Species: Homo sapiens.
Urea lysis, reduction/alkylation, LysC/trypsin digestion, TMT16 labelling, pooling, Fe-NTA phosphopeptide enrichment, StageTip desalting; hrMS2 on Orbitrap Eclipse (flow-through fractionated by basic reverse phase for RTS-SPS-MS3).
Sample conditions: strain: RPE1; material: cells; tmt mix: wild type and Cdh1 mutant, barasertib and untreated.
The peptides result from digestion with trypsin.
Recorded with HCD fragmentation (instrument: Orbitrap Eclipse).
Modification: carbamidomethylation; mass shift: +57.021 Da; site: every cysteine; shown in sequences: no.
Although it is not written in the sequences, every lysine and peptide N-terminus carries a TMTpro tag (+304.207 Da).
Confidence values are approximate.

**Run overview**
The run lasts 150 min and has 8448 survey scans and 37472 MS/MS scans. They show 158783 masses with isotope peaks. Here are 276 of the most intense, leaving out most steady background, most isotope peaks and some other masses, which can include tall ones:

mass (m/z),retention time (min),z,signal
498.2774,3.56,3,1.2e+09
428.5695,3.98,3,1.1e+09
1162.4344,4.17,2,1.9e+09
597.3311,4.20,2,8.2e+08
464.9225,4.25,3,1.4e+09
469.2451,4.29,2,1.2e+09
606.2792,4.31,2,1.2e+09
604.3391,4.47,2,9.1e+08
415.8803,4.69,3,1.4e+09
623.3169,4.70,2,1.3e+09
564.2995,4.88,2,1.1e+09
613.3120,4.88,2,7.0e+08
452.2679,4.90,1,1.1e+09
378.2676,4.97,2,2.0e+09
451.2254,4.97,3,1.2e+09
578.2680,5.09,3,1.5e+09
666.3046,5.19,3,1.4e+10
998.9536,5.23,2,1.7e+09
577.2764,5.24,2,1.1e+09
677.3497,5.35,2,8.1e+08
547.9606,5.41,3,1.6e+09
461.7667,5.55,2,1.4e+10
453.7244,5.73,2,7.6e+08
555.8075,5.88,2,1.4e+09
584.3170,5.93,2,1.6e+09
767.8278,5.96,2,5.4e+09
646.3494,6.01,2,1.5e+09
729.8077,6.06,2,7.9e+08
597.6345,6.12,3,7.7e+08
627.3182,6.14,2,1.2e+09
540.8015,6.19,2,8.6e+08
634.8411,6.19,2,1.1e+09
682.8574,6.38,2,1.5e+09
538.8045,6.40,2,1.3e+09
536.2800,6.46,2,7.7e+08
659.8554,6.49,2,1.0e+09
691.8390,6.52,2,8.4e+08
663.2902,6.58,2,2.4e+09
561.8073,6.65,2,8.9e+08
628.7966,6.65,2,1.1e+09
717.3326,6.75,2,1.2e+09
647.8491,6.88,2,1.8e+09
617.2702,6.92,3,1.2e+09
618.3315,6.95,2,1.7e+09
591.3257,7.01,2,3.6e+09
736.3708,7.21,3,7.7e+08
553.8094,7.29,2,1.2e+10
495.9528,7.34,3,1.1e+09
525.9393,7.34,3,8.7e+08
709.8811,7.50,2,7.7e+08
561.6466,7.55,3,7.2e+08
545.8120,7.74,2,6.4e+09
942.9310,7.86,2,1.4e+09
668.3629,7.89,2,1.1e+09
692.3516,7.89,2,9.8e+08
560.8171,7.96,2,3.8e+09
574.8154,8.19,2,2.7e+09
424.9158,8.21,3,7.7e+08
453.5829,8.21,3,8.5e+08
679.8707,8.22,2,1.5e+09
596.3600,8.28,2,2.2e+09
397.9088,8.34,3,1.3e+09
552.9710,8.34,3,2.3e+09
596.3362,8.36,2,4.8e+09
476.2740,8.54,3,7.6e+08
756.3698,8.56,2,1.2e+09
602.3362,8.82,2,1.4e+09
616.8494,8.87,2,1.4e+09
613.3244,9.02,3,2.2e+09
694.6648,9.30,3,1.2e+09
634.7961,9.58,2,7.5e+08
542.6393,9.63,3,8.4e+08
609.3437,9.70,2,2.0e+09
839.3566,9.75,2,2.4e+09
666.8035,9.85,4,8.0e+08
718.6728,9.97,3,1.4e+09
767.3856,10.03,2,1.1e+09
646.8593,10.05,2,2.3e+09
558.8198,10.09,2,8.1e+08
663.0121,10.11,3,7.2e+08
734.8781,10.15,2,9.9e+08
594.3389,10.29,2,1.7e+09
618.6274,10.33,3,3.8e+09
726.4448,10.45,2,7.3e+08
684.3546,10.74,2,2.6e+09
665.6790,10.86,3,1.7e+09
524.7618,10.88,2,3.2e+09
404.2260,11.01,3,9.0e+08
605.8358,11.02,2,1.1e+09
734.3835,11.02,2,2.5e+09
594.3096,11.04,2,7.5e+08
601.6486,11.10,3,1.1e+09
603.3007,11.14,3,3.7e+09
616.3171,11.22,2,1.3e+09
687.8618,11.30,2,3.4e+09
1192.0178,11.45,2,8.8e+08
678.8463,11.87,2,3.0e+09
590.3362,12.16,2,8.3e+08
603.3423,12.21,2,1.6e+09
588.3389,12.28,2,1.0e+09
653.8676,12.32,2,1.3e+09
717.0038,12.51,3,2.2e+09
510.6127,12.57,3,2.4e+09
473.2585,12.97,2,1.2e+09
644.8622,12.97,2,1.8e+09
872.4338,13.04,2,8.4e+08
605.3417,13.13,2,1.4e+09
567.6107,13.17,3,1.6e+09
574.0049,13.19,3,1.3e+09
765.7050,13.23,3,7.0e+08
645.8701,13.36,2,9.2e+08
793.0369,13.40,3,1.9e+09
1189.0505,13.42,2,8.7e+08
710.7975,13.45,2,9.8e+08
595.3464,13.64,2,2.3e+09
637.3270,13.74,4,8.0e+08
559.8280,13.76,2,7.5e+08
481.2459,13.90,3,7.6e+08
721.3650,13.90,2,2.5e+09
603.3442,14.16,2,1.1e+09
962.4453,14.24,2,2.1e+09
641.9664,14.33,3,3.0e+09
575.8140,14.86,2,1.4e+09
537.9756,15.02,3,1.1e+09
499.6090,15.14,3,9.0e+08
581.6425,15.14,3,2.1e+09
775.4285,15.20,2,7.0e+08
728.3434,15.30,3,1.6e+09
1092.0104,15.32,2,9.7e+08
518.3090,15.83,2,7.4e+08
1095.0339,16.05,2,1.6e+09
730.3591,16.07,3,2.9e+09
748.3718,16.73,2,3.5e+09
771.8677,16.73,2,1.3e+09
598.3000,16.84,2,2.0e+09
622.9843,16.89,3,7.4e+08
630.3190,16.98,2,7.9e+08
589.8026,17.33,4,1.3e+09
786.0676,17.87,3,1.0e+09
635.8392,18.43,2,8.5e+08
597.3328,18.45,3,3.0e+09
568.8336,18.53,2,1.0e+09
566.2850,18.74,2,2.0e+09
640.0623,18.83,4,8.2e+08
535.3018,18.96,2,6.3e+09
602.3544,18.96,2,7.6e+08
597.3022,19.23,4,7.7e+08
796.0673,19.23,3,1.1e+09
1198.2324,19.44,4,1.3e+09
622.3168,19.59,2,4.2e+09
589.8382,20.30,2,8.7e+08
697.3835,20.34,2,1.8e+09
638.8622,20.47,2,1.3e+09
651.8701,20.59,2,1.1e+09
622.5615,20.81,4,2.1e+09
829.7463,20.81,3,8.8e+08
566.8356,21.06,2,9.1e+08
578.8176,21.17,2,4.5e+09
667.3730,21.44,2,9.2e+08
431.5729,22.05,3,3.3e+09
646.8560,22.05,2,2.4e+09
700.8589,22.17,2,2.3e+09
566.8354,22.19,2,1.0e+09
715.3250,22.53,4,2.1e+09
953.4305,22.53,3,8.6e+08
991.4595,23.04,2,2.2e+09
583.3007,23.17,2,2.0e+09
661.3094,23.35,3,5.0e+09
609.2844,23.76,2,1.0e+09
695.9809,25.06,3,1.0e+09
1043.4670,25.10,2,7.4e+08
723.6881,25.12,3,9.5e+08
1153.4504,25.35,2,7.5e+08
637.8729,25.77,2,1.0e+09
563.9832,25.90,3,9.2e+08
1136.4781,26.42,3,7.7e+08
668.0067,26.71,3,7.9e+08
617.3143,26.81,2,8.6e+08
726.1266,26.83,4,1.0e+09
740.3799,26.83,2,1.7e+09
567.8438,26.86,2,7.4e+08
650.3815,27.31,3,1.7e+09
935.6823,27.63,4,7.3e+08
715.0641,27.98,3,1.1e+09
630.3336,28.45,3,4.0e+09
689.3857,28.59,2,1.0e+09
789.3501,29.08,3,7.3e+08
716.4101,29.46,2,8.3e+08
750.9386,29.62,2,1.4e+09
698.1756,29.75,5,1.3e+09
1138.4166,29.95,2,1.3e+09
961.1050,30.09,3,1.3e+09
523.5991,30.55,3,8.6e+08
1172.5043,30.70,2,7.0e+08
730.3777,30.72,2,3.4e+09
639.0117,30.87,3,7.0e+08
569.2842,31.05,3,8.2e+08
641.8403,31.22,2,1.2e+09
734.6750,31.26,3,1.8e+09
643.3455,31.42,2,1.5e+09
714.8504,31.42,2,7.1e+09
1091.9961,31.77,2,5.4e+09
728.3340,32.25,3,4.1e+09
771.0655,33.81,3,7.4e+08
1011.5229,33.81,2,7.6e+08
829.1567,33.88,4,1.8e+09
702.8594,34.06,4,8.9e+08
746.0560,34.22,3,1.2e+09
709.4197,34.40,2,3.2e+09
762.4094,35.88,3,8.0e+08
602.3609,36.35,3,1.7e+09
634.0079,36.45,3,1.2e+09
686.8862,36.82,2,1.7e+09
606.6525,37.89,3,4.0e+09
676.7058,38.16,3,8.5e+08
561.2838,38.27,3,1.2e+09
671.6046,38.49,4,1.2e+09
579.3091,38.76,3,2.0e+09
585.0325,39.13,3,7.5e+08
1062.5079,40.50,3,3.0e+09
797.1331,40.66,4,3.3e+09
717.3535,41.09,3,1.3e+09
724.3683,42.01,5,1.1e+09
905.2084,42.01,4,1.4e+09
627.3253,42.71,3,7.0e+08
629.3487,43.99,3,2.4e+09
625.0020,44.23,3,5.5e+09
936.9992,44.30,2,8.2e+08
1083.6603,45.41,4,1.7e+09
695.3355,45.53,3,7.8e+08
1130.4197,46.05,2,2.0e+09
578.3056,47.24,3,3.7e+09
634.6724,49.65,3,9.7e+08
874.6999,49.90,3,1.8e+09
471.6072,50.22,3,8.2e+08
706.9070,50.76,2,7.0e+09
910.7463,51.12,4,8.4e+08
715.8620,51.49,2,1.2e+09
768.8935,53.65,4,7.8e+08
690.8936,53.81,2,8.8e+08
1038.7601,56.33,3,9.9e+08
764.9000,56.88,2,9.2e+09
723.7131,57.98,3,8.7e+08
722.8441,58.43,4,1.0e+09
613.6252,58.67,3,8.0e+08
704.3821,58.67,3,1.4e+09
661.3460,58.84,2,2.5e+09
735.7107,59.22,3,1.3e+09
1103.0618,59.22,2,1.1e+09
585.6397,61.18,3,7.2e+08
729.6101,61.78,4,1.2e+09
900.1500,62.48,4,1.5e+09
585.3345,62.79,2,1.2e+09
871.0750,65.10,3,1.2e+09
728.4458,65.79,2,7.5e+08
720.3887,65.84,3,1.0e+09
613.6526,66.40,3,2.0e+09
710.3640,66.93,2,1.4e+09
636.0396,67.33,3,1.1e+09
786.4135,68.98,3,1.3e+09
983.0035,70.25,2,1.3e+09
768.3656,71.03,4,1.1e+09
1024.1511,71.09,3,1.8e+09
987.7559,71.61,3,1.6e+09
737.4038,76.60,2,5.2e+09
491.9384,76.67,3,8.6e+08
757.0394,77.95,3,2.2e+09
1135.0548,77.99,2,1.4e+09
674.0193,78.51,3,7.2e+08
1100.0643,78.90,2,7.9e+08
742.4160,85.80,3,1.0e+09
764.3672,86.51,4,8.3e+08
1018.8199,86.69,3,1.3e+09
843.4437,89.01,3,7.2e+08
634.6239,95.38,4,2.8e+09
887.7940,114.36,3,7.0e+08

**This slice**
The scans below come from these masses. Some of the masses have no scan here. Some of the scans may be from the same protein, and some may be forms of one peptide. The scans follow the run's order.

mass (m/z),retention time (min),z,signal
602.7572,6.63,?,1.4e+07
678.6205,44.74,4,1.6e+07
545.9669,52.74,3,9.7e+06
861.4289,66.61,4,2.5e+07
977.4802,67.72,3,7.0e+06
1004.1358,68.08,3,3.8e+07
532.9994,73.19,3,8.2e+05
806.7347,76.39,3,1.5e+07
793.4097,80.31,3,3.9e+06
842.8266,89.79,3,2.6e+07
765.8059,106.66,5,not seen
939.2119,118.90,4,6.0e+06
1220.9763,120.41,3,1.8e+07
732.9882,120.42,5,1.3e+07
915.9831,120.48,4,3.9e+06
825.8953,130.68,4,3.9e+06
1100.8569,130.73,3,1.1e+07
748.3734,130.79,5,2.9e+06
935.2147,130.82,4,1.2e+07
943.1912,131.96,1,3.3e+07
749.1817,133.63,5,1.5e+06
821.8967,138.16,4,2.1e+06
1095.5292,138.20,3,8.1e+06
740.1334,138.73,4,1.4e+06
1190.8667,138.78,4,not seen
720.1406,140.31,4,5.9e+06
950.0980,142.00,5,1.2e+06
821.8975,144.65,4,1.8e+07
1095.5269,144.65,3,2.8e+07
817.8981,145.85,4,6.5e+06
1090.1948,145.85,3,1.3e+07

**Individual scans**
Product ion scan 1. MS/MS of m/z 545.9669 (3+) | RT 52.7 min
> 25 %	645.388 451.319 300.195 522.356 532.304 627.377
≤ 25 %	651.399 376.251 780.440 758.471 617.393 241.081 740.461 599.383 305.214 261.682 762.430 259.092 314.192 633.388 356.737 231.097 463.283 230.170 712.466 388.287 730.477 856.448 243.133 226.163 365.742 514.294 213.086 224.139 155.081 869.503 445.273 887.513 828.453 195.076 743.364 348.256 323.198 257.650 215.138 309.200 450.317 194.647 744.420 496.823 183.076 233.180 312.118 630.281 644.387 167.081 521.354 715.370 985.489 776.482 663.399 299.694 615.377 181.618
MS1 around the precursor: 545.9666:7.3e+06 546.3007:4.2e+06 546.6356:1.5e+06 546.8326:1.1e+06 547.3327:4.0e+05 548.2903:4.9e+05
Call: ASS[+79.9663]LIEEAK
Estimated confidence: 0.98
Next best: nothing close
From: Talin-1 (TLN1, Q9Y490)
Peak assignments: y1 at 451.32 | y1(2+) at 226.16 | y2 at 522.36 | y2(2+) at 261.68 | y3 at 651.40 | y4 at 780.44 | b1 at 376.25 | b2 at 463.28 | b3 at 630.28 | b4 at 743.36 | b5 at 856.45 | b6 at 985.49 | y3-18 at 633.39 | y4-18 at 762.43 | b2-18 at 445.27 | b3-98 at 532.30 | b4-98 at 645.39 | b5-98 at 758.47 | b6-98 at 887.51 | a1 at 348.26 | a4 at 715.37 | a5 at 828.45 | internal IE-28 at 215.14 | internal EE-28 at 231.10 | internal EE-18 at 241.08 | internal IE at 243.13 | internal EE at 259.09 | tag ion at 305.21

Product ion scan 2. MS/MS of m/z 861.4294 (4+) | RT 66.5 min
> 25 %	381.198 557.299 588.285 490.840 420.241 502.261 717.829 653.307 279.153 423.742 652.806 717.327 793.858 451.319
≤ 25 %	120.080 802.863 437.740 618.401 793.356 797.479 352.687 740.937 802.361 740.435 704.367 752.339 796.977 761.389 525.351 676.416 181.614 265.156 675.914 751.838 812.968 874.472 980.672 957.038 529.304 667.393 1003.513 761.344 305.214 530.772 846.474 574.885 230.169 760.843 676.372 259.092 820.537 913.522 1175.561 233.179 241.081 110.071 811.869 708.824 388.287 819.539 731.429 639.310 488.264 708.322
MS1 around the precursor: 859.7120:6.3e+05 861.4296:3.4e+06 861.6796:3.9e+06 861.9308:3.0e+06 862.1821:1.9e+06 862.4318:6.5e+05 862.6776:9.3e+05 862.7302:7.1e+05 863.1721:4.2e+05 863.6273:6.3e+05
Call: DHFGLEGDEESTMLEDSVS[+79.9663]PKK
Estimated confidence: 0.99
Next best: nothing close
From: Talin-1 (TLN1, Q9Y490)
Peak assignments: y1 at 451.32 | y3 at 980.67 | y3(2+) at 490.84 | y6(2+) at 667.39 | b1 at 420.24 | b2 at 557.30 | b2(2+) at 279.15 | b3 at 704.37 | b3(2+) at 352.69 | b4 at 761.39 | b4(2+) at 381.20 | b5 at 874.47 | b5(2+) at 437.74 | b6 at 1003.51 | b6(2+) at 502.26 | b7(2+) at 530.77 | b8 at 1175.56 | b8(2+) at 588.29 | b9(2+) at 652.81 | b10(2+) at 717.33 | b11(2+) at 760.84 | y4-98(2+) at 525.35 | y5-98(2+) at 574.89 | y6-98(2+) at 618.40 | y7-98(2+) at 675.91 | y8-98(2+) at 740.44 | y9-98(2+) at 796.98 | b10-18(2+) at 708.32 | b11-18(2+) at 751.84 | b12-18(2+) at 802.36 | a2 at 529.30 | a3 at 676.37 | a5 at 846.47 | internal EE-18 at 241.08 | internal EE at 259.09 | imm. H at 110.07 | imm. F at 120.08 | tag ion at 305.21 | b9(2+) M+1 at 653.31 | y7-98(2+) M+1 at 676.42 | b10-18(2+) M+1 at 708.82 | b10(2+) M+1 at 717.83 | y8-98(2+) M+1 at 740.94 | b11-18(2+) M+1 at 752.34 | b11(2+) M+1 at 761.34 | y9-98(2+) M+1 at 797.48 | b12-18(2+) M+1 at 802.86

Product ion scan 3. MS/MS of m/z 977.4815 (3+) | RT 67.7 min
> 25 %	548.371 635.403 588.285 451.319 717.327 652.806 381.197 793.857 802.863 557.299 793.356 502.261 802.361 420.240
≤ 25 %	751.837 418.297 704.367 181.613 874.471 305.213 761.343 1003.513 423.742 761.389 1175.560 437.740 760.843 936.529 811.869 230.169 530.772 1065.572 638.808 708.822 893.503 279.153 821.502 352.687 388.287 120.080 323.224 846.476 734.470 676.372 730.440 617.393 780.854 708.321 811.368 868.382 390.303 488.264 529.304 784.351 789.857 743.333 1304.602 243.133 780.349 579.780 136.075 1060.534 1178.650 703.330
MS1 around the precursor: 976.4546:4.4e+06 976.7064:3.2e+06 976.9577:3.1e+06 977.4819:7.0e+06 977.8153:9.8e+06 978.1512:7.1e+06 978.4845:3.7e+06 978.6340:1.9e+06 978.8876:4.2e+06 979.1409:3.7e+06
Against scan 2, this peptide measures about 512.27 Da lighter. The peaks in common include scan 2's b6(2+), b7(2+), b8, b8(2+), b9(2+), b10(2+), b11(2+) and y1.
Call: DHFGLEGDEESTMLEDSVSPK
Estimated confidence: 0.99
Next best: nothing close
From: Talin-1 (TLN1, Q9Y490)
Peak assignments: y1 at 451.32 | y2 at 548.37 | y3 at 635.40 | y4 at 734.47 | y5 at 821.50 | y6 at 936.53 | y7 at 1065.57 | y8 at 1178.65 | b1 at 420.24 | b2 at 557.30 | b2(2+) at 279.15 | b3 at 704.37 | b3(2+) at 352.69 | b4 at 761.39 | b4(2+) at 381.20 | b5 at 874.47 | b5(2+) at 437.74 | b6 at 1003.51 | b6(2+) at 502.26 | b7 at 1060.53 | b7(2+) at 530.77 | b8 at 1175.56 | b8(2+) at 588.29 | b9 at 1304.60 | b9(2+) at 652.81 | b10(2+) at 717.33 | b11(2+) at 760.84 | b12(2+) at 811.37 | y3-18 at 617.39 | b10-18(2+) at 708.32 | b11-18(2+) at 751.84 | b12-18(2+) at 802.36 | a2 at 529.30 | a3 at 676.37 | a5 at 846.48 | internal LE at 243.13 | imm. F at 120.08 | tag ion at 305.21 | b10-18(2+) M+1 at 708.82 | b11(2+) M+1 at 761.34 | b12-18(2+) M+1 at 802.86 | b12(2+) M+1 at 811.87

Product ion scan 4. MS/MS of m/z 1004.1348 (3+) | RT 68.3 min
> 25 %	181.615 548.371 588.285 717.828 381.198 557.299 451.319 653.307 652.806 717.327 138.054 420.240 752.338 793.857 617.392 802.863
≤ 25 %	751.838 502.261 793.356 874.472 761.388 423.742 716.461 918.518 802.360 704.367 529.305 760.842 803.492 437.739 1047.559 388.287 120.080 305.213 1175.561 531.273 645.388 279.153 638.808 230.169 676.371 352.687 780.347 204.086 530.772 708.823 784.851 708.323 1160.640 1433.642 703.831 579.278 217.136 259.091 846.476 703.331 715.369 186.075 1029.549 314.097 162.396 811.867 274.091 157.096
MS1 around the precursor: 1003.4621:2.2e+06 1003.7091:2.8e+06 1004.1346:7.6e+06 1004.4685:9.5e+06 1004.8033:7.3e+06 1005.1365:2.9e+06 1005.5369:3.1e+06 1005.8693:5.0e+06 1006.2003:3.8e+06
Relative to scan 3, this peptide measures about 79.96 Da heavier. The peaks in common include scan 3's b7(2+), b8, b8(2+), b9(2+), b10(2+), b11(2+), y1 and y2. Moved by the same mass: scan 3's y3 to 715.37.
Call: DHFGLEGDEESTMLEDSVS[+79.9663]PK
Estimated confidence: 0.99
Next best: nothing close
From: Talin-1 (TLN1, Q9Y490)
Peak assignments: y1 at 451.32 | y2 at 548.37 | y3 at 715.37 | b1 at 420.24 | b2 at 557.30 | b2(2+) at 279.15 | b3 at 704.37 | b3(2+) at 352.69 | b4 at 761.39 | b4(2+) at 381.20 | b5 at 874.47 | b5(2+) at 437.74 | b6(2+) at 502.26 | b7(2+) at 530.77 | b8 at 1175.56 | b8(2+) at 588.29 | b9(2+) at 652.81 | b10 at 1433.64 | b10(2+) at 717.33 | b11(2+) at 760.84 | y3-98 at 617.39 | y4-98 at 716.46 | y5-98 at 803.49 | y6-98 at 918.52 | y7-98 at 1047.56 | y8-98 at 1160.64 | b8-18(2+) at 579.28 | b10-18(2+) at 708.32 | b11-18(2+) at 751.84 | b12-18(2+) at 802.36 | a2 at 529.31 | a3 at 676.37 | a5 at 846.48 | internal EE at 259.09 | imm. F at 120.08 | tag ion at 305.21 | b7(2+) M+1 at 531.27 | b9(2+) M+1 at 653.31 | b10-18(2+) M+1 at 708.82 | b10(2+) M+1 at 717.83 | b11-18(2+) M+1 at 752.34 | b12-18(2+) M+1 at 802.86

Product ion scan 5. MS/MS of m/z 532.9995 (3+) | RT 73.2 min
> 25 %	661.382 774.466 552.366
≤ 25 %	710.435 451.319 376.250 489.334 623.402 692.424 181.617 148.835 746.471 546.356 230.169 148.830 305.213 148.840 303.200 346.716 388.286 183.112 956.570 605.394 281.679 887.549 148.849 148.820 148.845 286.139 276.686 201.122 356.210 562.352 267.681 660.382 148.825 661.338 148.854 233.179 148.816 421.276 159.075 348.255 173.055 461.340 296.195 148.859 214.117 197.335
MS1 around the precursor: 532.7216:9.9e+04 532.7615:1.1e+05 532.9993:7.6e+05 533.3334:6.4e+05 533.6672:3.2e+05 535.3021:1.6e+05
Call: ALGDLISATK
Estimated confidence: 0.99
Next best: nothing close
From: Talin-1 (TLN1, Q9Y490)
Peak assignments: y1 at 451.32 | y2 at 552.37 | y2(2+) at 276.69 | y3 at 623.40 | y4 at 710.44 | b1 at 376.25 | b2 at 489.33 | b3 at 546.36 | b4 at 661.38 | b5 at 774.47 | b6 at 887.55 | y2-18(2+) at 267.68 | y3-18 at 605.39 | y3-18(2+) at 303.20 | y4-18 at 692.42 | y4-18(2+) at 346.72 | b7-18 at 956.57 | a1 at 348.26 | a2 at 461.34 | a5 at 746.47 | internal SA at 159.08 | internal GD at 173.06 | internal IS-18 at 183.11 | internal IS at 201.12 | internal LGD at 286.14 | tag ion at 305.21

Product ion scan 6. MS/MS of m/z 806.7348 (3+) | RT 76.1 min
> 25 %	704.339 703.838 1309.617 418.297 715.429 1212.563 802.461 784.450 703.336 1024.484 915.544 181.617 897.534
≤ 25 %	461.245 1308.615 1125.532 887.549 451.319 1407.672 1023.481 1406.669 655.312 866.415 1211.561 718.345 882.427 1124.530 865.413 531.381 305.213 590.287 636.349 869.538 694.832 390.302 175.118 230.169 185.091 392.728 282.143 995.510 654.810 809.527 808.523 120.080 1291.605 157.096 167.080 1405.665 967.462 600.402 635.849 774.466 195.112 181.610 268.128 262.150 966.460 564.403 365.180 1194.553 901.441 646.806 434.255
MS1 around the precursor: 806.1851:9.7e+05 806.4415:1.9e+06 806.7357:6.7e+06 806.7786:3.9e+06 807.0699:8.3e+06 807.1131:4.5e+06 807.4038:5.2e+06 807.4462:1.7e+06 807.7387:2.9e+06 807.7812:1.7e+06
Call: LLS[+79.9663]DSLPPSTGTFQEAQSR
Estimated confidence: 0.98
Next best: nothing close
From: Talin-1 (TLN1, Q9Y490)
Peak assignments: y1 at 175.12 | y2 at 262.15 | y4 at 461.25 | y5 at 590.29 | y6 at 718.35 | y7 at 865.41 | y8 at 966.46 | y9 at 1023.48 | y10 at 1124.53 | y11 at 1211.56 | y12 at 1308.62 | y12(2+) at 654.81 | y13 at 1405.67 | y13(2+) at 703.34 | b1 at 418.30 | b2 at 531.38 | b3-98 at 600.40 | b4-98 at 715.43 | b5-98 at 802.46 | b5-18 at 882.43 | b6-98 at 915.54 | b6-18 at 995.51 | a1 at 390.30 | internal PPS at 282.14 | imm. F at 120.08 | tag ion at 305.21 | y8 M+1 at 967.46

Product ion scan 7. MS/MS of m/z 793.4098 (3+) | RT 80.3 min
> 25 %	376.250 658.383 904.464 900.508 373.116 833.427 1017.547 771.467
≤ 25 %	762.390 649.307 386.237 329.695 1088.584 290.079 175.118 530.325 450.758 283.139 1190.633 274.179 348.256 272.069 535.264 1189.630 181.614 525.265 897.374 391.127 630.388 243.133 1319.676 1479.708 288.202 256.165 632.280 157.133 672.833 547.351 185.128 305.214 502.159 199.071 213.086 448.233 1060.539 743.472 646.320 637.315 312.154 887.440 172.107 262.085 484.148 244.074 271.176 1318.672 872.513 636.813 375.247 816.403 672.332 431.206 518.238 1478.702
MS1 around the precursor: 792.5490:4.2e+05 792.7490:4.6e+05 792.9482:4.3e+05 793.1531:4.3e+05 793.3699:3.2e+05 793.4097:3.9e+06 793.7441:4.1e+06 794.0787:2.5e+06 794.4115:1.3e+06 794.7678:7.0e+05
Call: APGQLECETAIAALNSCLR
Estimated confidence: 0.99
Next best: nothing close
From: Talin-1 (TLN1, Q9Y490)
Peak assignments: y1 at 175.12 | y2 at 288.20 | y3 at 448.23 | y4 at 535.26 | y5 at 649.31 | y6 at 762.39 | y7 at 833.43 | y8 at 904.46 | y9 at 1017.55 | y10 at 1088.58 | y11 at 1189.63 | y12 at 1318.67 | y13 at 1478.70 | b1 at 376.25 | b3 at 530.33 | b4 at 658.38 | b5 at 771.47 | b6 at 900.51 | b7 at 1060.54 | y2-17 at 271.18 | y3-17 at 431.21 | y4-17 at 518.24 | y5-17 at 632.28 | y7-17 at 816.40 | y8-17 at 887.44 | a1 at 348.26 | a4 at 630.39 | a5 at 743.47 | a6 at 872.51 | internal AI-28 at 157.13 | internal AI at 185.13 | internal LE at 243.13 | internal AIA at 256.17 | internal EC-28 at 262.09 | internal EC-18 at 272.07 | internal PGQ at 283.14 | internal EC at 290.08 | internal CET-18 at 373.12 | internal CET at 391.13 | internal PGQLE at 525.27 | tag ion at 305.21 | y11 M+1 at 1190.63 | y13 M+1 at 1479.71

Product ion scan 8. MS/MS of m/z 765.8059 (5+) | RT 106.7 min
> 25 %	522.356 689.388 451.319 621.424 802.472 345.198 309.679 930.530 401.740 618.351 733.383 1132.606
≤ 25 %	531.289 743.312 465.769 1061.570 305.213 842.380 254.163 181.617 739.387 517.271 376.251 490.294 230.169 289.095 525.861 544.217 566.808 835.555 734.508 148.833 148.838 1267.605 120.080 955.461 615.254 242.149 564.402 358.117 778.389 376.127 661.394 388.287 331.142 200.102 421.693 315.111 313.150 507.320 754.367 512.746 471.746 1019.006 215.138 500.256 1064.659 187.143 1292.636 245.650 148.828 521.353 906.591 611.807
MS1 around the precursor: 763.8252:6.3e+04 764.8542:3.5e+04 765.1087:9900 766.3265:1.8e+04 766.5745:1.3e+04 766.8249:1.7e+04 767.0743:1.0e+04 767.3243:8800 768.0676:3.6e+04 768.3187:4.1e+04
Call: ANQAIQMACQSLGEPGCTQAQVLSAATIVAK
Estimated confidence: 0.99
Next best: nothing close
From: Talin-1 (TLN1, Q9Y490)
Peak assignments: y1 at 451.32 | y2 at 522.36 | y3 at 621.42 | y4 at 734.51 | y5 at 835.56 | y6 at 906.59 | y8 at 1064.66 | b1 at 376.25 | b2 at 490.29 | b3 at 618.35 | b4 at 689.39 | b5 at 802.47 | b6 at 930.53 | b7 at 1061.57 | b8 at 1132.61 | b9 at 1292.64 | a4 at 661.39 | internal TI-28 at 187.14 | internal QA at 200.10 | internal TI at 215.14 | internal IQ at 242.15 | internal CQ at 289.10 | internal PGC at 315.11 | internal QMA at 331.14 | internal CQS-18 at 358.12 | internal CQS at 376.13 | internal PGCTQ at 544.22 | internal PGCTQA at 615.25 | tag ion at 305.21

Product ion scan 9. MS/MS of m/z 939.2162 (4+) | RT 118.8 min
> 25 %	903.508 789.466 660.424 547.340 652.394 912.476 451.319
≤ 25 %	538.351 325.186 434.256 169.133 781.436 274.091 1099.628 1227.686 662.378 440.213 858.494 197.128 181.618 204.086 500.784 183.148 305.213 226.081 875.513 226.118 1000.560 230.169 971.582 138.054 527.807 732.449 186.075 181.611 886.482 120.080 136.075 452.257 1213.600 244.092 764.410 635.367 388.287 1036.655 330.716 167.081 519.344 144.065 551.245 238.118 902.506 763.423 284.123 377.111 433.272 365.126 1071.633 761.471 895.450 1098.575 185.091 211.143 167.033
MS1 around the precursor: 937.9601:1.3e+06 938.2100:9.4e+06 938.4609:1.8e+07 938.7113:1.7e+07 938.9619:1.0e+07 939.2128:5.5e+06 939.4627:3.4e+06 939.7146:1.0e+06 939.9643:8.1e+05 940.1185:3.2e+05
Call: ELLENPVQPINDM[+15.9949]SYFGCLDSVMENSK
Estimated confidence: 0.99
Next best: nothing close
From: Talin-1 (TLN1, Q9Y490)
Peak assignments: y1 at 451.32 | y2 at 538.35 | y3 at 652.39 | y4 at 781.44 | y5 at 912.48 | y7 at 1098.58 | y8 at 1213.60 | b1 at 434.26 | b2 at 547.34 | b3 at 660.42 | b4 at 789.47 | b5 at 903.51 | b6 at 1000.56 | b7 at 1099.63 | b8 at 1227.69 | y3-17 at 635.37 | y4-18 at 763.42 | y4-17 at 764.41 | y5-17 at 895.45 | b5-17 at 886.48 | a2 at 519.34 | a4 at 761.47 | a5 at 875.51 | a7 at 1071.63 | internal PV-28 at 169.13 | internal PI-28 at 183.15 | internal PV at 197.13 | internal PI at 211.14 | internal EN-18 at 226.08 | internal QP at 226.12 | internal EN at 244.09 | internal PVQ at 325.19 | internal FGC at 365.13 | internal NDM[+15.9949] at 377.11 | internal ENPV at 440.21 | imm. F at 120.08 | imm. Y at 136.08 | tag ion at 305.21

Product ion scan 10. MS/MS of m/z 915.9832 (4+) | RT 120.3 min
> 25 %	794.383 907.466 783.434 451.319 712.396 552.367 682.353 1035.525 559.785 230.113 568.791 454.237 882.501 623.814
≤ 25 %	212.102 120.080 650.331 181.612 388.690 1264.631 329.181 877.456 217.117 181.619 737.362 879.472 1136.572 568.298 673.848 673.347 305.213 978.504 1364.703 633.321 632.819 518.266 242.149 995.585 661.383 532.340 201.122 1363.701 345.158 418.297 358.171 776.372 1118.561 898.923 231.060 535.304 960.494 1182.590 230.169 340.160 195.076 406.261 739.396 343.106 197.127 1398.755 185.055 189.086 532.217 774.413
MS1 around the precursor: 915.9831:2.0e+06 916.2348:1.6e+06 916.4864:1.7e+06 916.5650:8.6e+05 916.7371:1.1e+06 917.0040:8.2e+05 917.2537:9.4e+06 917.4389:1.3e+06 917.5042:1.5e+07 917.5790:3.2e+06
Call: TEDSGLQTQVIAAATQCALSTSQLVACTK
Estimated confidence: 0.99
Next best: nothing close
From: Talin-1 (TLN1, Q9Y490)
Peak assignments: y1 at 451.32 | y2 at 552.37 | y3 at 712.40 | y4 at 783.43 | y5 at 882.50 | y6 at 995.59 | y10 at 1398.76 | b1 at 406.26 | b2 at 535.30 | b3 at 650.33 | b4 at 737.36 | b5 at 794.38 | b6 at 907.47 | b7 at 1035.53 | b8 at 1136.57 | b9 at 1264.63 | b10 at 1363.70 | b5-18 at 776.37 | b8-18 at 1118.56 | a6 at 879.47 | internal ST at 189.09 | internal LS at 201.12 | internal QT-18 at 212.10 | internal QT at 230.11 | internal LQ at 242.15 | internal TQV at 329.18 | internal QTQ-18 at 340.16 | internal CAL at 345.16 | internal QTQ at 358.17 | tag ion at 305.21 | b10 M+1 at 1364.70
Likely also present: INETDTFGPGDDDEIQFDDIGDDDEDIDDI (4+, m/z 916.39): b2 at 532.34 | b3 at 661.38 | b5 at 877.46 | b6 at 978.50 | b8 at 1182.59

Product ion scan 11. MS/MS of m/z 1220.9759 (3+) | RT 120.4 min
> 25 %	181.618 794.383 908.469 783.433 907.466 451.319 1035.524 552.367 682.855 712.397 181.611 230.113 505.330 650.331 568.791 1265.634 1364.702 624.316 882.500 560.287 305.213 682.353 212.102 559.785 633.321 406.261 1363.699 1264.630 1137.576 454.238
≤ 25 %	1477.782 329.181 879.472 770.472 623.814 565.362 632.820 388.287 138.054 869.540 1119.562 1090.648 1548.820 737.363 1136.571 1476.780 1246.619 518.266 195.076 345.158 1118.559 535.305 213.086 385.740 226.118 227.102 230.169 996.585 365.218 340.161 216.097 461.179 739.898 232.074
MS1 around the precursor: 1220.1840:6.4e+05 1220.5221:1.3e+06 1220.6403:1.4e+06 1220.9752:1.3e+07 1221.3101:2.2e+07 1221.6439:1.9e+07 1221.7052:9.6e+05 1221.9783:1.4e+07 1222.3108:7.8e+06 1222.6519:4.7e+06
Same neutral mass as scan 10, in a different charge state and at about the same time. Recurring here: that scan's b8, b9, b10, y1, y2, y3, y4 and y5.
Call: TEDSGLQTQVIAAATQCALSTSQLVACTK
Estimated confidence: 0.99
Next best: nothing close
From: Talin-1 (TLN1, Q9Y490)
Peak assignments: y1 at 451.32 | y2 at 552.37 | y3 at 712.40 | y4 at 783.43 | y5 at 882.50 | b1 at 406.26 | b2 at 535.31 | b3 at 650.33 | b4 at 737.36 | b5 at 794.38 | b6 at 907.47 | b7 at 1035.52 | b8 at 1136.57 | b9 at 1264.63 | b10 at 1363.70 | b11 at 1476.78 | b8-18 at 1118.56 | b9-18 at 1246.62 | a6 at 879.47 | internal TQV at 329.18 | internal CAL at 345.16 | internal ATQC at 461.18 | tag ion at 305.21 | b6 M+1 at 908.47 | b8-18 M+1 at 1119.56 | b9 M+1 at 1265.63 | b10 M+1 at 1364.70 | b11 M+1 at 1477.78

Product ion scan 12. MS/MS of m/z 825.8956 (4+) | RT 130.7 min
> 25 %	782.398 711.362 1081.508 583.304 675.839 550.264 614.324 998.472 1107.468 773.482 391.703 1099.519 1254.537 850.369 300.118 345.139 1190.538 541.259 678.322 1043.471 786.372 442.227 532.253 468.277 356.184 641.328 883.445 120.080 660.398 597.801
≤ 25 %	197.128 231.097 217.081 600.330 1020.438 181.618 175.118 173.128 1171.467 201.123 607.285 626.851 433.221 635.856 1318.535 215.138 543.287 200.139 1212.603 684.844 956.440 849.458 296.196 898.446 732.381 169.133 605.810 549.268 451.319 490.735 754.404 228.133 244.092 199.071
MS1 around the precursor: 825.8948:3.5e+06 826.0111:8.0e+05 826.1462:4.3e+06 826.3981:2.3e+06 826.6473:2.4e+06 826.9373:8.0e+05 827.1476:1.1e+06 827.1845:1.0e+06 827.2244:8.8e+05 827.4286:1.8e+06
Call: YDQATDTILTVTENIFSSM[+15.9949]GDAGEM[+15.9949]VR
Estimated confidence: 0.99
Next best: nothing close
From: Talin-1 (TLN1, Q9Y490)
Peak assignments: y1 at 175.12 | y4 at 550.26 | y5 at 607.29 | y6 at 678.32 | y8 at 850.37 | y11 at 1171.47 | y12 at 1318.54 | b1 at 468.28 | b2 at 583.30 | b3 at 711.36 | b4 at 782.40 | b5 at 883.45 | b6 at 998.47 | b7 at 1099.52 | b8 at 1212.60 | y4-18 at 532.25 | y5-64 at 543.29 | y6-64 at 614.32 | y8-64 at 786.37 | y10-64 at 1020.44 | y11-64 at 1107.47 | y12-64 at 1254.54 | b7-18 at 1081.51 | a4 at 754.40 | internal GDA at 244.09 | internal TEN at 345.14 | imm. F at 120.08

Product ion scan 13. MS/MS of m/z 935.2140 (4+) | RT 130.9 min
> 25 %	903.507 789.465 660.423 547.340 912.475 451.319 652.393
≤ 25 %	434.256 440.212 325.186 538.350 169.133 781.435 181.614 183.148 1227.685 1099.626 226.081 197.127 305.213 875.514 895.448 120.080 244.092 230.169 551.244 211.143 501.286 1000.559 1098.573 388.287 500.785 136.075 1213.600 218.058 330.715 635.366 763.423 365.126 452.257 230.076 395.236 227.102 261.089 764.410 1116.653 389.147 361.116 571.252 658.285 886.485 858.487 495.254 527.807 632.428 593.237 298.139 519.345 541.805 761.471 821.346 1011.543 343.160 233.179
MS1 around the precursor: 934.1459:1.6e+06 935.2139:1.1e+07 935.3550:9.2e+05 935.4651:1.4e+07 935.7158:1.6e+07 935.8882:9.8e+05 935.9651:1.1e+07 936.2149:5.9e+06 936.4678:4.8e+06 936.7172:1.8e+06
Against scan 9, the neutral mass is about 16.01 Da lighter. The peaks in common include that scan's b8, y1, y2, y3, y4, y5, y7 and y8.
Call: ELLENPVQPINDMSYFGCLDSVMENSK
Estimated confidence: 0.99
Next best: nothing close
From: Talin-1 (TLN1, Q9Y490)
Peak assignments: y1 at 451.32 | y2 at 538.35 | y3 at 652.39 | y4 at 781.44 | y5 at 912.48 | y6 at 1011.54 | y7 at 1098.57 | y8 at 1213.60 | b1 at 434.26 | b2 at 547.34 | b3 at 660.42 | b4 at 789.47 | b5 at 903.51 | b6 at 1000.56 | b7 at 1099.63 | b8 at 1227.69 | y3-17 at 635.37 | y4-18 at 763.42 | y4-17 at 764.41 | y5-17 at 895.45 | b5-17 at 886.49 | a2 at 519.35 | a3 at 632.43 | a4 at 761.47 | a5 at 875.51 | internal PV-28 at 169.13 | internal PI-28 at 183.15 | internal PV at 197.13 | internal PI at 211.14 | internal GC at 218.06 | internal EN-18 at 226.08 | internal ND at 230.08 | internal EN at 244.09 | internal ME at 261.09 | internal PVQ at 325.19 | internal IND at 343.16 | internal NDM at 361.12 | internal FGC at 365.13 | internal CLD at 389.15 | internal ENPV at 440.21 | internal PINDM at 571.25 | internal PINDMS at 658.29 | imm. F at 120.08 | imm. Y at 136.08 | tag ion at 305.21

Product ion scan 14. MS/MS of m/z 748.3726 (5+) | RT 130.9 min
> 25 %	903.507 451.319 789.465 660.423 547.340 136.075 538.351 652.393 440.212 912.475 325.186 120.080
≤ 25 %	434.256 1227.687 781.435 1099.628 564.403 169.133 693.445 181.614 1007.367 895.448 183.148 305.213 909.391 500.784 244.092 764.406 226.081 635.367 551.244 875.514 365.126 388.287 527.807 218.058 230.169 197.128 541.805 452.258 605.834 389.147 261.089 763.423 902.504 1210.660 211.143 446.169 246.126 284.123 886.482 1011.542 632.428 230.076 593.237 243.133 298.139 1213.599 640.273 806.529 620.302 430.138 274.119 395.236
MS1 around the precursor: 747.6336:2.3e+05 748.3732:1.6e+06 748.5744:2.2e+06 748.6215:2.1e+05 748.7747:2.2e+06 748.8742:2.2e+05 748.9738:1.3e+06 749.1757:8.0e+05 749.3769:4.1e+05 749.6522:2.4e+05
The same neutral mass as scan 13, at another charge and at about the same time. The peaks in common include scan 13's b8, y1, y2, y3, y4, y5, y6 and y8.
Call: ELLENPVQPINDMSYFGCLDSVMENSK
Estimated confidence: 0.99
Next best: nothing close
From: Talin-1 (TLN1, Q9Y490)
Peak assignments: y1 at 451.32 | y2 at 538.35 | y3 at 652.39 | y4 at 781.44 | y5 at 912.48 | y6 at 1011.54 | y8 at 1213.60 | b1 at 434.26 | b2 at 547.34 | b3 at 660.42 | b4 at 789.47 | b5 at 903.51 | b7 at 1099.63 | b8 at 1227.69 | y3-17 at 635.37 | y4-18 at 763.42 | y4-17 at 764.41 | y5-17 at 895.45 | b5-17 at 886.48 | b8-17 at 1210.66 | a3 at 632.43 | a5 at 875.51 | internal PV-28 at 169.13 | internal PI-28 at 183.15 | internal PV at 197.13 | internal PI at 211.14 | internal GC at 218.06 | internal EN-18 at 226.08 | internal ND at 230.08 | internal LE at 243.13 | internal EN at 244.09 | internal CL-28 at 246.13 | internal ME at 261.09 | internal CL at 274.12 | internal PVQ at 325.19 | internal FGC at 365.13 | internal CLD at 389.15 | internal ENPV at 440.21 | internal GCLD at 446.17 | imm. F at 120.08 | imm. Y at 136.08 | tag ion at 305.21

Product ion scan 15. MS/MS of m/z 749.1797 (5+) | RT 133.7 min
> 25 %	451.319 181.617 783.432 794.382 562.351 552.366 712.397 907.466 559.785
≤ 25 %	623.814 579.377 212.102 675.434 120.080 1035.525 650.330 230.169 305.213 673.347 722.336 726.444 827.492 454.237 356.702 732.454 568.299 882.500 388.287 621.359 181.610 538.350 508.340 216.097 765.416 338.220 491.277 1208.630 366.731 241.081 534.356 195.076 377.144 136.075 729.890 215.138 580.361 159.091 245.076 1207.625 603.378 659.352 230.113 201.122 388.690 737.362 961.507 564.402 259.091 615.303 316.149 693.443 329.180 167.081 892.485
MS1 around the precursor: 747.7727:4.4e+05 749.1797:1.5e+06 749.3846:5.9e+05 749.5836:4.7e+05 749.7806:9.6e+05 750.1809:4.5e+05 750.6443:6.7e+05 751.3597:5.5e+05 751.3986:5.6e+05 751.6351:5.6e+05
Call: TEDSGLQT[+79.9663]QVIAAATQCALSTSQLVACTK with an M+1 precursor
Estimated confidence: 0.70
Next best: TEDSGLQT[+79.9663]QVIAAATQCALSTSQ[+0.9840]LVACTK, 0.10; TEDSGLQT[+79.9663]QVIAAATQ[+0.9840]CALSTSQLVACTK, 0.10
The 1 Da shift has two readings: isotope or deamidation.
From: Talin-1 (TLN1, Q9Y490)
Peak assignments for the leading candidate: y1 at 451.32 | y2 at 552.37 | y3 at 712.40 | y3(2+) at 356.70 | y4 at 783.43 | y5 at 882.50 | b3 at 650.33 | b4 at 737.36 | b5 at 794.38 | b6 at 907.47 | b7 at 1035.53 | y2-18 at 534.36 | y4-18 at 765.42 | internal SQL at 329.18 | tag ion at 305.21

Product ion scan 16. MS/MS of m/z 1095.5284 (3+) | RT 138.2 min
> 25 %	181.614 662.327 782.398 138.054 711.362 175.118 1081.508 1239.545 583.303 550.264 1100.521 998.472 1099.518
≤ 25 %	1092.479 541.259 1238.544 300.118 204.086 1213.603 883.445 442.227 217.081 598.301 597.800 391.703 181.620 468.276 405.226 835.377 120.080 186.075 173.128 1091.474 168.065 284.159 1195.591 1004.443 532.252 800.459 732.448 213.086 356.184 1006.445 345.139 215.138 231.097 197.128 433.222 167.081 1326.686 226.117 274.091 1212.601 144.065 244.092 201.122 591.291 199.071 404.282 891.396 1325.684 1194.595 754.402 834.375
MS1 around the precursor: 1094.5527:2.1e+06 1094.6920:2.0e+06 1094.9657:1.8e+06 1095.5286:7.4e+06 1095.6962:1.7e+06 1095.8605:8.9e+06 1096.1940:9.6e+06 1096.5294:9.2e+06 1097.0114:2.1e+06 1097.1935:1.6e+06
Compared with scan 12, this peptide measures about 15.99 Da lighter. The peaks in common include that scan's b2, b3, b4, b5, b6, b7, b8 and y1. Shifted by that mass: scan 12's y5 to 591.29, y6 to 662.33, y8 to 834.38.
Call: YDQATDTILTVTENIFSSM[+15.9949]GDAGEMVR
Estimated confidence: 0.99
Next best: nothing close
From: Talin-1 (TLN1, Q9Y490)
Peak assignments: y1 at 175.12 | y3 at 405.23 | y5 at 591.29 | y6 at 662.33 | y8 at 834.38 | b1 at 468.28 | b2 at 583.30 | b3 at 711.36 | b4 at 782.40 | b5 at 883.45 | b6 at 998.47 | b7 at 1099.52 | b8 at 1212.60 | b9 at 1325.68 | y10-64 at 1004.44 | y11-64 at 1091.47 | y12-64 at 1238.54 | b7-18 at 1081.51 | b8-18 at 1194.60 | a4 at 754.40 | internal GDA at 244.09 | internal TEN at 345.14 | imm. F at 120.08 | b7 M+1 at 1100.52 | b9 M+1 at 1326.69

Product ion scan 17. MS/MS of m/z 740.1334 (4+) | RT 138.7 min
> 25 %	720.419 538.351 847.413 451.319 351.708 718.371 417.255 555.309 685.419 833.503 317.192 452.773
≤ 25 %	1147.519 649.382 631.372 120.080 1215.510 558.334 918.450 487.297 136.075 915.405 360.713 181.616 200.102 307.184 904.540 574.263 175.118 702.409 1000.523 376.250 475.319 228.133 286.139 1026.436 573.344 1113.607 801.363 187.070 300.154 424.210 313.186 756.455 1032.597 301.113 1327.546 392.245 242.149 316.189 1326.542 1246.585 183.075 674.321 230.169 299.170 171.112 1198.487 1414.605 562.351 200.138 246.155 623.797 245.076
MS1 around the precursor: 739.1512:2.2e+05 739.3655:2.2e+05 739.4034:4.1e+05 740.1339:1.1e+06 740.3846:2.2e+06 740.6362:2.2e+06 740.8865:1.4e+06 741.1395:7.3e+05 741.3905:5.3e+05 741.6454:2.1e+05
Call: AVSSAIAQLLGEVAQGNENY[+79.9663]AGIAAR
Estimated confidence: 0.99
Next best: nothing close
From: Talin-1 (TLN1, Q9Y490)
Peak assignments: y1 at 175.12 | y2 at 246.16 | y3 at 317.19 | y5 at 487.30 | y6 at 558.33 | y7 at 801.36 | y8 at 915.41 | y11 at 1215.51 | y13 at 1414.61 | b1 at 376.25 | b2 at 475.32 | b3 at 562.35 | b4 at 649.38 | b5 at 720.42 | b6 at 833.50 | b7 at 904.54 | b8 at 1032.60 | y9-18 at 1026.44 | y11-17 at 1198.49 | y12-17 at 1326.54 | b4-18 at 631.37 | b5-18 at 702.41 | internal AGI at 242.15 | internal GEV at 286.14 | internal VAQ at 299.17 | internal LGE at 300.15 | internal GNE at 301.11 | internal IAQ at 313.19 | imm. Y at 136.08 | y12-17 M+1 at 1327.55
Likely also present: SYYEANDVTSAINIIDEAFSK (4+, m/z 740.39): y1 at 451.32 | y2 at 538.35 | b2 at 555.31 | y3 at 685.42 | b3 at 718.37 | y4 at 756.46 | b4 at 847.41 | b5 at 918.45 | y6 at 1000.52 | y7 at 1113.61 | b7 at 1147.52 | b8 at 1246.59

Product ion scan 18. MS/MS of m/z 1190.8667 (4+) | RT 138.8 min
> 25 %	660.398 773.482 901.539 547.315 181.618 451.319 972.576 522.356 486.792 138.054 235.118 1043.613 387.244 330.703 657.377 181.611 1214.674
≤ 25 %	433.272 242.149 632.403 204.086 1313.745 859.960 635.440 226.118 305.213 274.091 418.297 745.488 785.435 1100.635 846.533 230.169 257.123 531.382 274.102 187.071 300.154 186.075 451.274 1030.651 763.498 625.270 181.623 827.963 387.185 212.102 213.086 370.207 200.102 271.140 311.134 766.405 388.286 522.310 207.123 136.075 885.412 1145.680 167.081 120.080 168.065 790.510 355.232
Call: QNLLQAAGNVGQASGELLQQIGESDTDPHFQDALM[+15.9949]QLAK
Estimated confidence: 0.90
Next best: nothing close
From: Talin-1 (TLN1, Q9Y490)
Peak assignments: y1 at 451.32 | y2 at 522.36 | y3 at 635.44 | y4 at 763.50 | y12(2+) at 859.96 | b1 at 433.27 | b2 at 547.32 | b3 at 660.40 | b4 at 773.48 | b5 at 901.54 | b6 at 972.58 | b7 at 1043.61 | b8 at 1100.64 | b9 at 1214.67 | b10 at 1313.75 | y4-18 at 745.49 | y5-64 at 846.53 | y7-64 at 1030.65 | y8-64 at 1145.68 | y12-64(2+) at 827.96 | a3 at 632.40 | internal GE at 187.07 | internal QA at 200.10 | internal PH-28 at 207.12 | internal DP at 213.09 | internal PH at 235.12 | internal LQ at 242.15 | internal QQ at 257.12 | internal QAA at 271.14 | internal SGE at 274.10 | internal GEL at 300.15 | internal LLQ at 355.23 | internal LQQ at 370.21 | internal SGEL at 387.19 | internal PHFQD at 625.27 | imm. F at 120.08 | tag ion at 305.21

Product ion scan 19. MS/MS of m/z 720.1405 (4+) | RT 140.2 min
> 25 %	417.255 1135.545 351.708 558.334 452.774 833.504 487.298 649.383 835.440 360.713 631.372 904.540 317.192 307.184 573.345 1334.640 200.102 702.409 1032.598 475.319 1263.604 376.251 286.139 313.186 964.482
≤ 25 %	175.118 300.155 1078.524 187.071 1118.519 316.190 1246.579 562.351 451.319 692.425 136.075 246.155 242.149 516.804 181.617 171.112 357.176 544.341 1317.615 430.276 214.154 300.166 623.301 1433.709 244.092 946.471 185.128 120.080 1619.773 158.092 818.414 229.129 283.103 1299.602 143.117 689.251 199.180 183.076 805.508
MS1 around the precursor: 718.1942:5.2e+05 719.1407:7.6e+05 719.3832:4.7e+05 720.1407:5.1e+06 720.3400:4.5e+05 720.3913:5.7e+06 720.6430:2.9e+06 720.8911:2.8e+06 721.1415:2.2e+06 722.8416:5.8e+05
Against scan 17, this peptide measures about 79.97 Da lighter. Shared peaks include scan 17's b6, b7, b8, y1, y2, y3, y5 and y6. Shifted by that mass: that scan's y8 to 835.44, y11 to 1135.55, y13 to 1334.64.
Call: AVSSAIAQLLGEVAQGNENYAGIAAR
Estimated confidence: 0.99
Next best: nothing close
From: Talin-1 (TLN1, Q9Y490)
Peak assignments: y1 at 175.12 | y2 at 246.16 | y3 at 317.19 | y4 at 430.28 | y5 at 487.30 | y6 at 558.33 | y8 at 835.44 | y9 at 964.48 | y10 at 1078.52 | y11 at 1135.55 | y12 at 1263.60 | y13 at 1334.64 | y14 at 1433.71 | y16 at 1619.77 | b1 at 376.25 | b2 at 475.32 | b3 at 562.35 | b4 at 649.38 | b6 at 833.50 | b7 at 904.54 | b8 at 1032.60 | y1-17 at 158.09 | y2-17 at 229.13 | y3-17 at 300.17 | y8-17 at 818.41 | y9-18 at 946.47 | y11-17 at 1118.52 | y12-17 at 1246.58 | y12-18(2+) at 623.30 | y13-17 at 1317.62 | b3-18 at 544.34 | b4-18 at 631.37 | b5-18 at 702.41 | a6 at 805.51 | internal LG-28 at 143.12 | internal LG at 171.11 | internal AI at 185.13 | internal GE at 187.07 | internal AQ at 200.10 | internal QL-28 at 214.15 | internal QL at 242.15 | internal NE at 244.09 | internal GEV at 286.14 | internal LGE at 300.16 | internal IAQ at 313.19 | internal GEVA at 357.18 | imm. Y at 136.08

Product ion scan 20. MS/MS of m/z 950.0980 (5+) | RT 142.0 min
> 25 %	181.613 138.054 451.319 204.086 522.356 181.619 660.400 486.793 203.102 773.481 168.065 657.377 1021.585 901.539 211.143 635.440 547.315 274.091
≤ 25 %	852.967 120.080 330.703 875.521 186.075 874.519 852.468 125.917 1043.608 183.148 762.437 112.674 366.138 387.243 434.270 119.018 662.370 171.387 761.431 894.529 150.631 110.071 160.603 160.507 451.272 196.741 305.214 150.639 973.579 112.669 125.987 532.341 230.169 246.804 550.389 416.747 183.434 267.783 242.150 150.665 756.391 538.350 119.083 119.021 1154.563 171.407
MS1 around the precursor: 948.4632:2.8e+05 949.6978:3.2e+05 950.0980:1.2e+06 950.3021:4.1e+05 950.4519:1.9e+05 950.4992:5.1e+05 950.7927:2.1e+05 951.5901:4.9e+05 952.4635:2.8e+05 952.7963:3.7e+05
Call: QNLLQAAGNVGQASGELLQQIGESDTDPHFQDALMQLAK with an M+2 precursor
Estimated confidence: 0.55
Next best: nothing close
From: Talin-1 (TLN1, Q9Y490), if the peptide is right
Peak assignments: y1 at 451.32 | y2 at 522.36 | y3 at 635.44 | b2 at 547.32 | b3 at 660.40 | b4 at 773.48 | b5 at 901.54 | b7 at 1043.61 | imm. H at 110.07 | imm. F at 120.08 | tag ion at 305.21

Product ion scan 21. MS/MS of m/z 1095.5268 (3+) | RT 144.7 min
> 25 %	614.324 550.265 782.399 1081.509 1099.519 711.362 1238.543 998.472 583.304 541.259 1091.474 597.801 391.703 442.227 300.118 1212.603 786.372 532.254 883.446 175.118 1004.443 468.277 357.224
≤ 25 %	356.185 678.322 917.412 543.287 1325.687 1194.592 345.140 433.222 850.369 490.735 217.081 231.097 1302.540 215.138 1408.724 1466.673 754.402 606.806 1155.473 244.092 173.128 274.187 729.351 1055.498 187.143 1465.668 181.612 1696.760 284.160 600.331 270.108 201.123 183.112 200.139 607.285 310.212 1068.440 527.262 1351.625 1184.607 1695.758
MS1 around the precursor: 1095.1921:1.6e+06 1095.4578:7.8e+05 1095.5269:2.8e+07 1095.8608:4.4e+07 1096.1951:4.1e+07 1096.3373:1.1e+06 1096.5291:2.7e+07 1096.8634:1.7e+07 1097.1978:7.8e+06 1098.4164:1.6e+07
Same precursor as scan 16, but 6 min later. A modification may sit on another residue here, which would move the fragments between the two sites. The peaks in common include that scan's b3, b4, b5, b6, b7, b8, b9 and y1.
Call: YDQATDTILTVTENIFSSMGDAGEM[+15.9949]VR
Estimated confidence: 0.99
Next best: nothing close
From: Talin-1 (TLN1, Q9Y490)
Peak assignments: y1 at 175.12 | y2 at 274.19 | y4 at 550.27 | y5 at 607.29 | y6 at 678.32 | y8 at 850.37 | y10 at 1068.44 | y11 at 1155.47 | y12 at 1302.54 | y25(2+) at 1351.63 | b1 at 468.28 | b2 at 583.30 | b3 at 711.36 | b4 at 782.40 | b5 at 883.45 | b6 at 998.47 | b7 at 1099.52 | b8 at 1212.60 | b9 at 1325.69 | y3-64 at 357.22 | y4-18 at 532.25 | y5-64 at 543.29 | y6-64 at 614.32 | y7-64 at 729.35 | y8-64 at 786.37 | y9-64 at 917.41 | y10-64 at 1004.44 | y11-64 at 1091.47 | y12-64 at 1238.54 | y14-64 at 1465.67 | y16-64 at 1695.76 | b7-18 at 1081.51 | b8-18 at 1194.59 | b10-18 at 1408.72 | a4 at 754.40 | a8 at 1184.61 | internal TV-28 at 173.13 | internal TV-18 at 183.11 | internal TI-28 at 187.14 | internal TV at 201.12 | internal TI at 215.14 | internal TD at 217.08 | internal TE at 231.10 | internal DQ at 244.09 | internal TEN at 345.14 | y14-64 M+1 at 1466.67 | y16-64 M+1 at 1696.76

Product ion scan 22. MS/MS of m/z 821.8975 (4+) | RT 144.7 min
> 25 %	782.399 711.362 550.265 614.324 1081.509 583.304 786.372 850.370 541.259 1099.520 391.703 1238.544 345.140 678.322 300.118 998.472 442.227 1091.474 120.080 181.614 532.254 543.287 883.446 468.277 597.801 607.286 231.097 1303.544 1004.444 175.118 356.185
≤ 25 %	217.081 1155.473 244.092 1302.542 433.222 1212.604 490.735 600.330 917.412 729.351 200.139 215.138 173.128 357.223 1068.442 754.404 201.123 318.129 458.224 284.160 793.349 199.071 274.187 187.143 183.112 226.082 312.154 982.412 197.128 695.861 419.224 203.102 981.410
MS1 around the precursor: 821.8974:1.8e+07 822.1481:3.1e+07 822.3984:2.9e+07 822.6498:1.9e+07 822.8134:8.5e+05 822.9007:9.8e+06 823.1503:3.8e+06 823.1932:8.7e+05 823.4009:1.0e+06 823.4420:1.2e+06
Same neutral mass as scan 21, in a different charge state and at about the same time. Shared peaks include that scan's y2, y4, y5, y6, y8, y10, y11 and y12.
Call: YDQATDTILTVTENIFSSMGDAGEM[+15.9949]VR
Estimated confidence: 0.99
Next best: nothing close
From: Talin-1 (TLN1, Q9Y490)
Peak assignments: y1 at 175.12 | y2 at 274.19 | y4 at 550.27 | y5 at 607.29 | y6 at 678.32 | y7 at 793.35 | y8 at 850.37 | y9 at 981.41 | y10 at 1068.44 | y11 at 1155.47 | y12 at 1302.54 | b1 at 468.28 | b2 at 583.30 | b3 at 711.36 | b4 at 782.40 | b5 at 883.45 | b6 at 998.47 | b7 at 1099.52 | b8 at 1212.60 | y3-64 at 357.22 | y4-18 at 532.25 | y5-64 at 543.29 | y6-64 at 614.32 | y7-64 at 729.35 | y8-64 at 786.37 | y9-64 at 917.41 | y10-64 at 1004.44 | y11-64 at 1091.47 | y12-64 at 1238.54 | b7-18 at 1081.51 | a4 at 754.40 | internal TV-28 at 173.13 | internal TV-18 at 183.11 | internal TI-28 at 187.14 | internal TI-18 at 197.13 | internal TD-18 at 199.07 | internal TV at 201.12 | internal TE-28 at 203.10 | internal TI at 215.14 | internal TD at 217.08 | internal TE at 231.10 | internal DQ at 244.09 | internal TDT-18 at 300.12 | internal TDT at 318.13 | internal TEN at 345.14 | internal TENI at 458.22 | imm. F at 120.08 | y9 M+1 at 982.41 | y12 M+1 at 1303.54

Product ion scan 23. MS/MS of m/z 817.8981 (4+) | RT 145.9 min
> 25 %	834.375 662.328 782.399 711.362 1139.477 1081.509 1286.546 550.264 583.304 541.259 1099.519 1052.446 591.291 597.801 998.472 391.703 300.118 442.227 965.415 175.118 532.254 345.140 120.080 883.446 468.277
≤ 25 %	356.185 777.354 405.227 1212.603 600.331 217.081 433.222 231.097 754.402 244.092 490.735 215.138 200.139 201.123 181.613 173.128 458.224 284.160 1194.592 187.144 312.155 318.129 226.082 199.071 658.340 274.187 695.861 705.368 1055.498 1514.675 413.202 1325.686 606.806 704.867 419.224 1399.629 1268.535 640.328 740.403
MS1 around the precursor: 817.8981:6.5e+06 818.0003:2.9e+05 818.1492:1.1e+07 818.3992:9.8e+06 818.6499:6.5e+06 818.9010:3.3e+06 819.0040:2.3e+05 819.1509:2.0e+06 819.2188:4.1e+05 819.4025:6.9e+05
Against scan 21, this peptide measures about 16.00 Da lighter. Recurring here: scan 21's b4, b5, b6, b7, b8, b9, y1 and y2. Moved by the same mass: that scan's y5 to 591.29, y6 to 662.33, y8 to 834.38, y10 to 1052.45, y11 to 1139.48.
Call: YDQATDTILTVTENIFSSMGDAGEMVR
Estimated confidence: 0.99
Next best: nothing close
From: Talin-1 (TLN1, Q9Y490)
Peak assignments: y1 at 175.12 | y2 at 274.19 | y3 at 405.23 | y5 at 591.29 | y6 at 662.33 | y7 at 777.35 | y8 at 834.38 | y9 at 965.42 | y10 at 1052.45 | y11 at 1139.48 | y12 at 1286.55 | y13 at 1399.63 | b1 at 468.28 | b2 at 583.30 | b3 at 711.36 | b4 at 782.40 | b5 at 883.45 | b6 at 998.47 | b7 at 1099.52 | b8 at 1212.60 | b9 at 1325.69 | y12-18 at 1268.54 | b7-18 at 1081.51 | b8-18 at 1194.59 | a4 at 754.40 | internal TV-28 at 173.13 | internal TI-28 at 187.14 | internal TD-18 at 199.07 | internal TV at 201.12 | internal TI at 215.14 | internal TD at 217.08 | internal TE at 231.10 | internal DQ at 244.09 | internal TDT-18 at 300.12 | internal TDT at 318.13 | internal TEN at 345.14 | internal TENI at 458.22 | imm. F at 120.08

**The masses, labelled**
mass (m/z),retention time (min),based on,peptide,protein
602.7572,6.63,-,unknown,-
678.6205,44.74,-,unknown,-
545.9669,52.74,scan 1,ASS[+79.9663]LIEEAK,TLN1
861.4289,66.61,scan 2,DHFGLEGDEESTMLEDSVS[+79.9663]PKK,TLN1
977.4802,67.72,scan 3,DHFGLEGDEESTMLEDSVSPK,TLN1
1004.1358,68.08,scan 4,DHFGLEGDEESTMLEDSVS[+79.9663]PK,TLN1
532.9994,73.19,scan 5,ALGDLISATK,TLN1
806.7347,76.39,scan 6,LLS[+79.9663]DSLPPSTGTFQEAQSR,TLN1
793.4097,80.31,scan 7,APGQLECETAIAALNSCLR,TLN1
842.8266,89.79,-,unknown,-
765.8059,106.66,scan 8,ANQAIQMACQSLGEPGCTQAQVLSAATIVAK,TLN1
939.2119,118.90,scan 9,ELLENPVQPINDM[+15.9949]SYFGCLDSVMENSK,TLN1
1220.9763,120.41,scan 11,TEDSGLQTQVIAAATQCALSTSQLVACTK,TLN1
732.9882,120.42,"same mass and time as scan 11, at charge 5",TEDSGLQTQVIAAATQCALSTSQLVACTK,TLN1
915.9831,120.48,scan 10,TEDSGLQTQVIAAATQCALSTSQLVACTK,TLN1
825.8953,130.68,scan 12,YDQATDTILTVTENIFSSM[+15.9949]GDAGEM[+15.9949]VR,TLN1
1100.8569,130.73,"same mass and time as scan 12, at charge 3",YDQATDTILTVTENIFSSM[+15.9949]GDAGEM[+15.9949]VR,TLN1
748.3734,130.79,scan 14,ELLENPVQPINDMSYFGCLDSVMENSK,TLN1
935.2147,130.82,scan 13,ELLENPVQPINDMSYFGCLDSVMENSK,TLN1
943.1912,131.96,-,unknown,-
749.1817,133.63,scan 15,TEDSGLQT[+79.9663]QVIAAATQCALSTSQLVACTK with an M+1 precursor (uncertain),TLN1
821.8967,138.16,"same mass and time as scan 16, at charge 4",YDQATDTILTVTENIFSSM[+15.9949]GDAGEMVR,TLN1
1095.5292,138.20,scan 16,YDQATDTILTVTENIFSSM[+15.9949]GDAGEMVR,TLN1
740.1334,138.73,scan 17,AVSSAIAQLLGEVAQGNENY[+79.9663]AGIAAR,TLN1
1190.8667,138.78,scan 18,QNLLQAAGNVGQASGELLQQIGESDTDPHFQDALM[+15.9949]QLAK,TLN1
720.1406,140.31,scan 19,AVSSAIAQLLGEVAQGNENYAGIAAR,TLN1
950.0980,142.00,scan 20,QNLLQAAGNVGQASGELLQQIGESDTDPHFQDALMQLAK with an M+2 precursor (uncertain),"TLN1, if the peptide is right"
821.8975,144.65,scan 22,YDQATDTILTVTENIFSSMGDAGEM[+15.9949]VR,TLN1
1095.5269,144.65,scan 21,YDQATDTILTVTENIFSSMGDAGEM[+15.9949]VR,TLN1
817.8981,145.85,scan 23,YDQATDTILTVTENIFSSMGDAGEMVR,TLN1
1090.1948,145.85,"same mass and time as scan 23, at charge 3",YDQATDTILTVTENIFSSMGDAGEMVR,TLN1

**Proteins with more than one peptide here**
- Scans 1, 2, 3, 4, 5, 6, 7, 8, 9, 10, 11, 12, 13, 14, 15, 16, 17, 18, 19, 21, 22 and 23: 12 peptides of Talin-1 (TLN1, Q9Y490). These scans cover residues 407-428, 635-673, 693-721, 798-824, 1097-1122, 1162-1170, 1223-1241, 1375-1401, 1470-1500, 1655-1673 and 2090-2099 of its 2541 residues. Scan 20 may belong here too.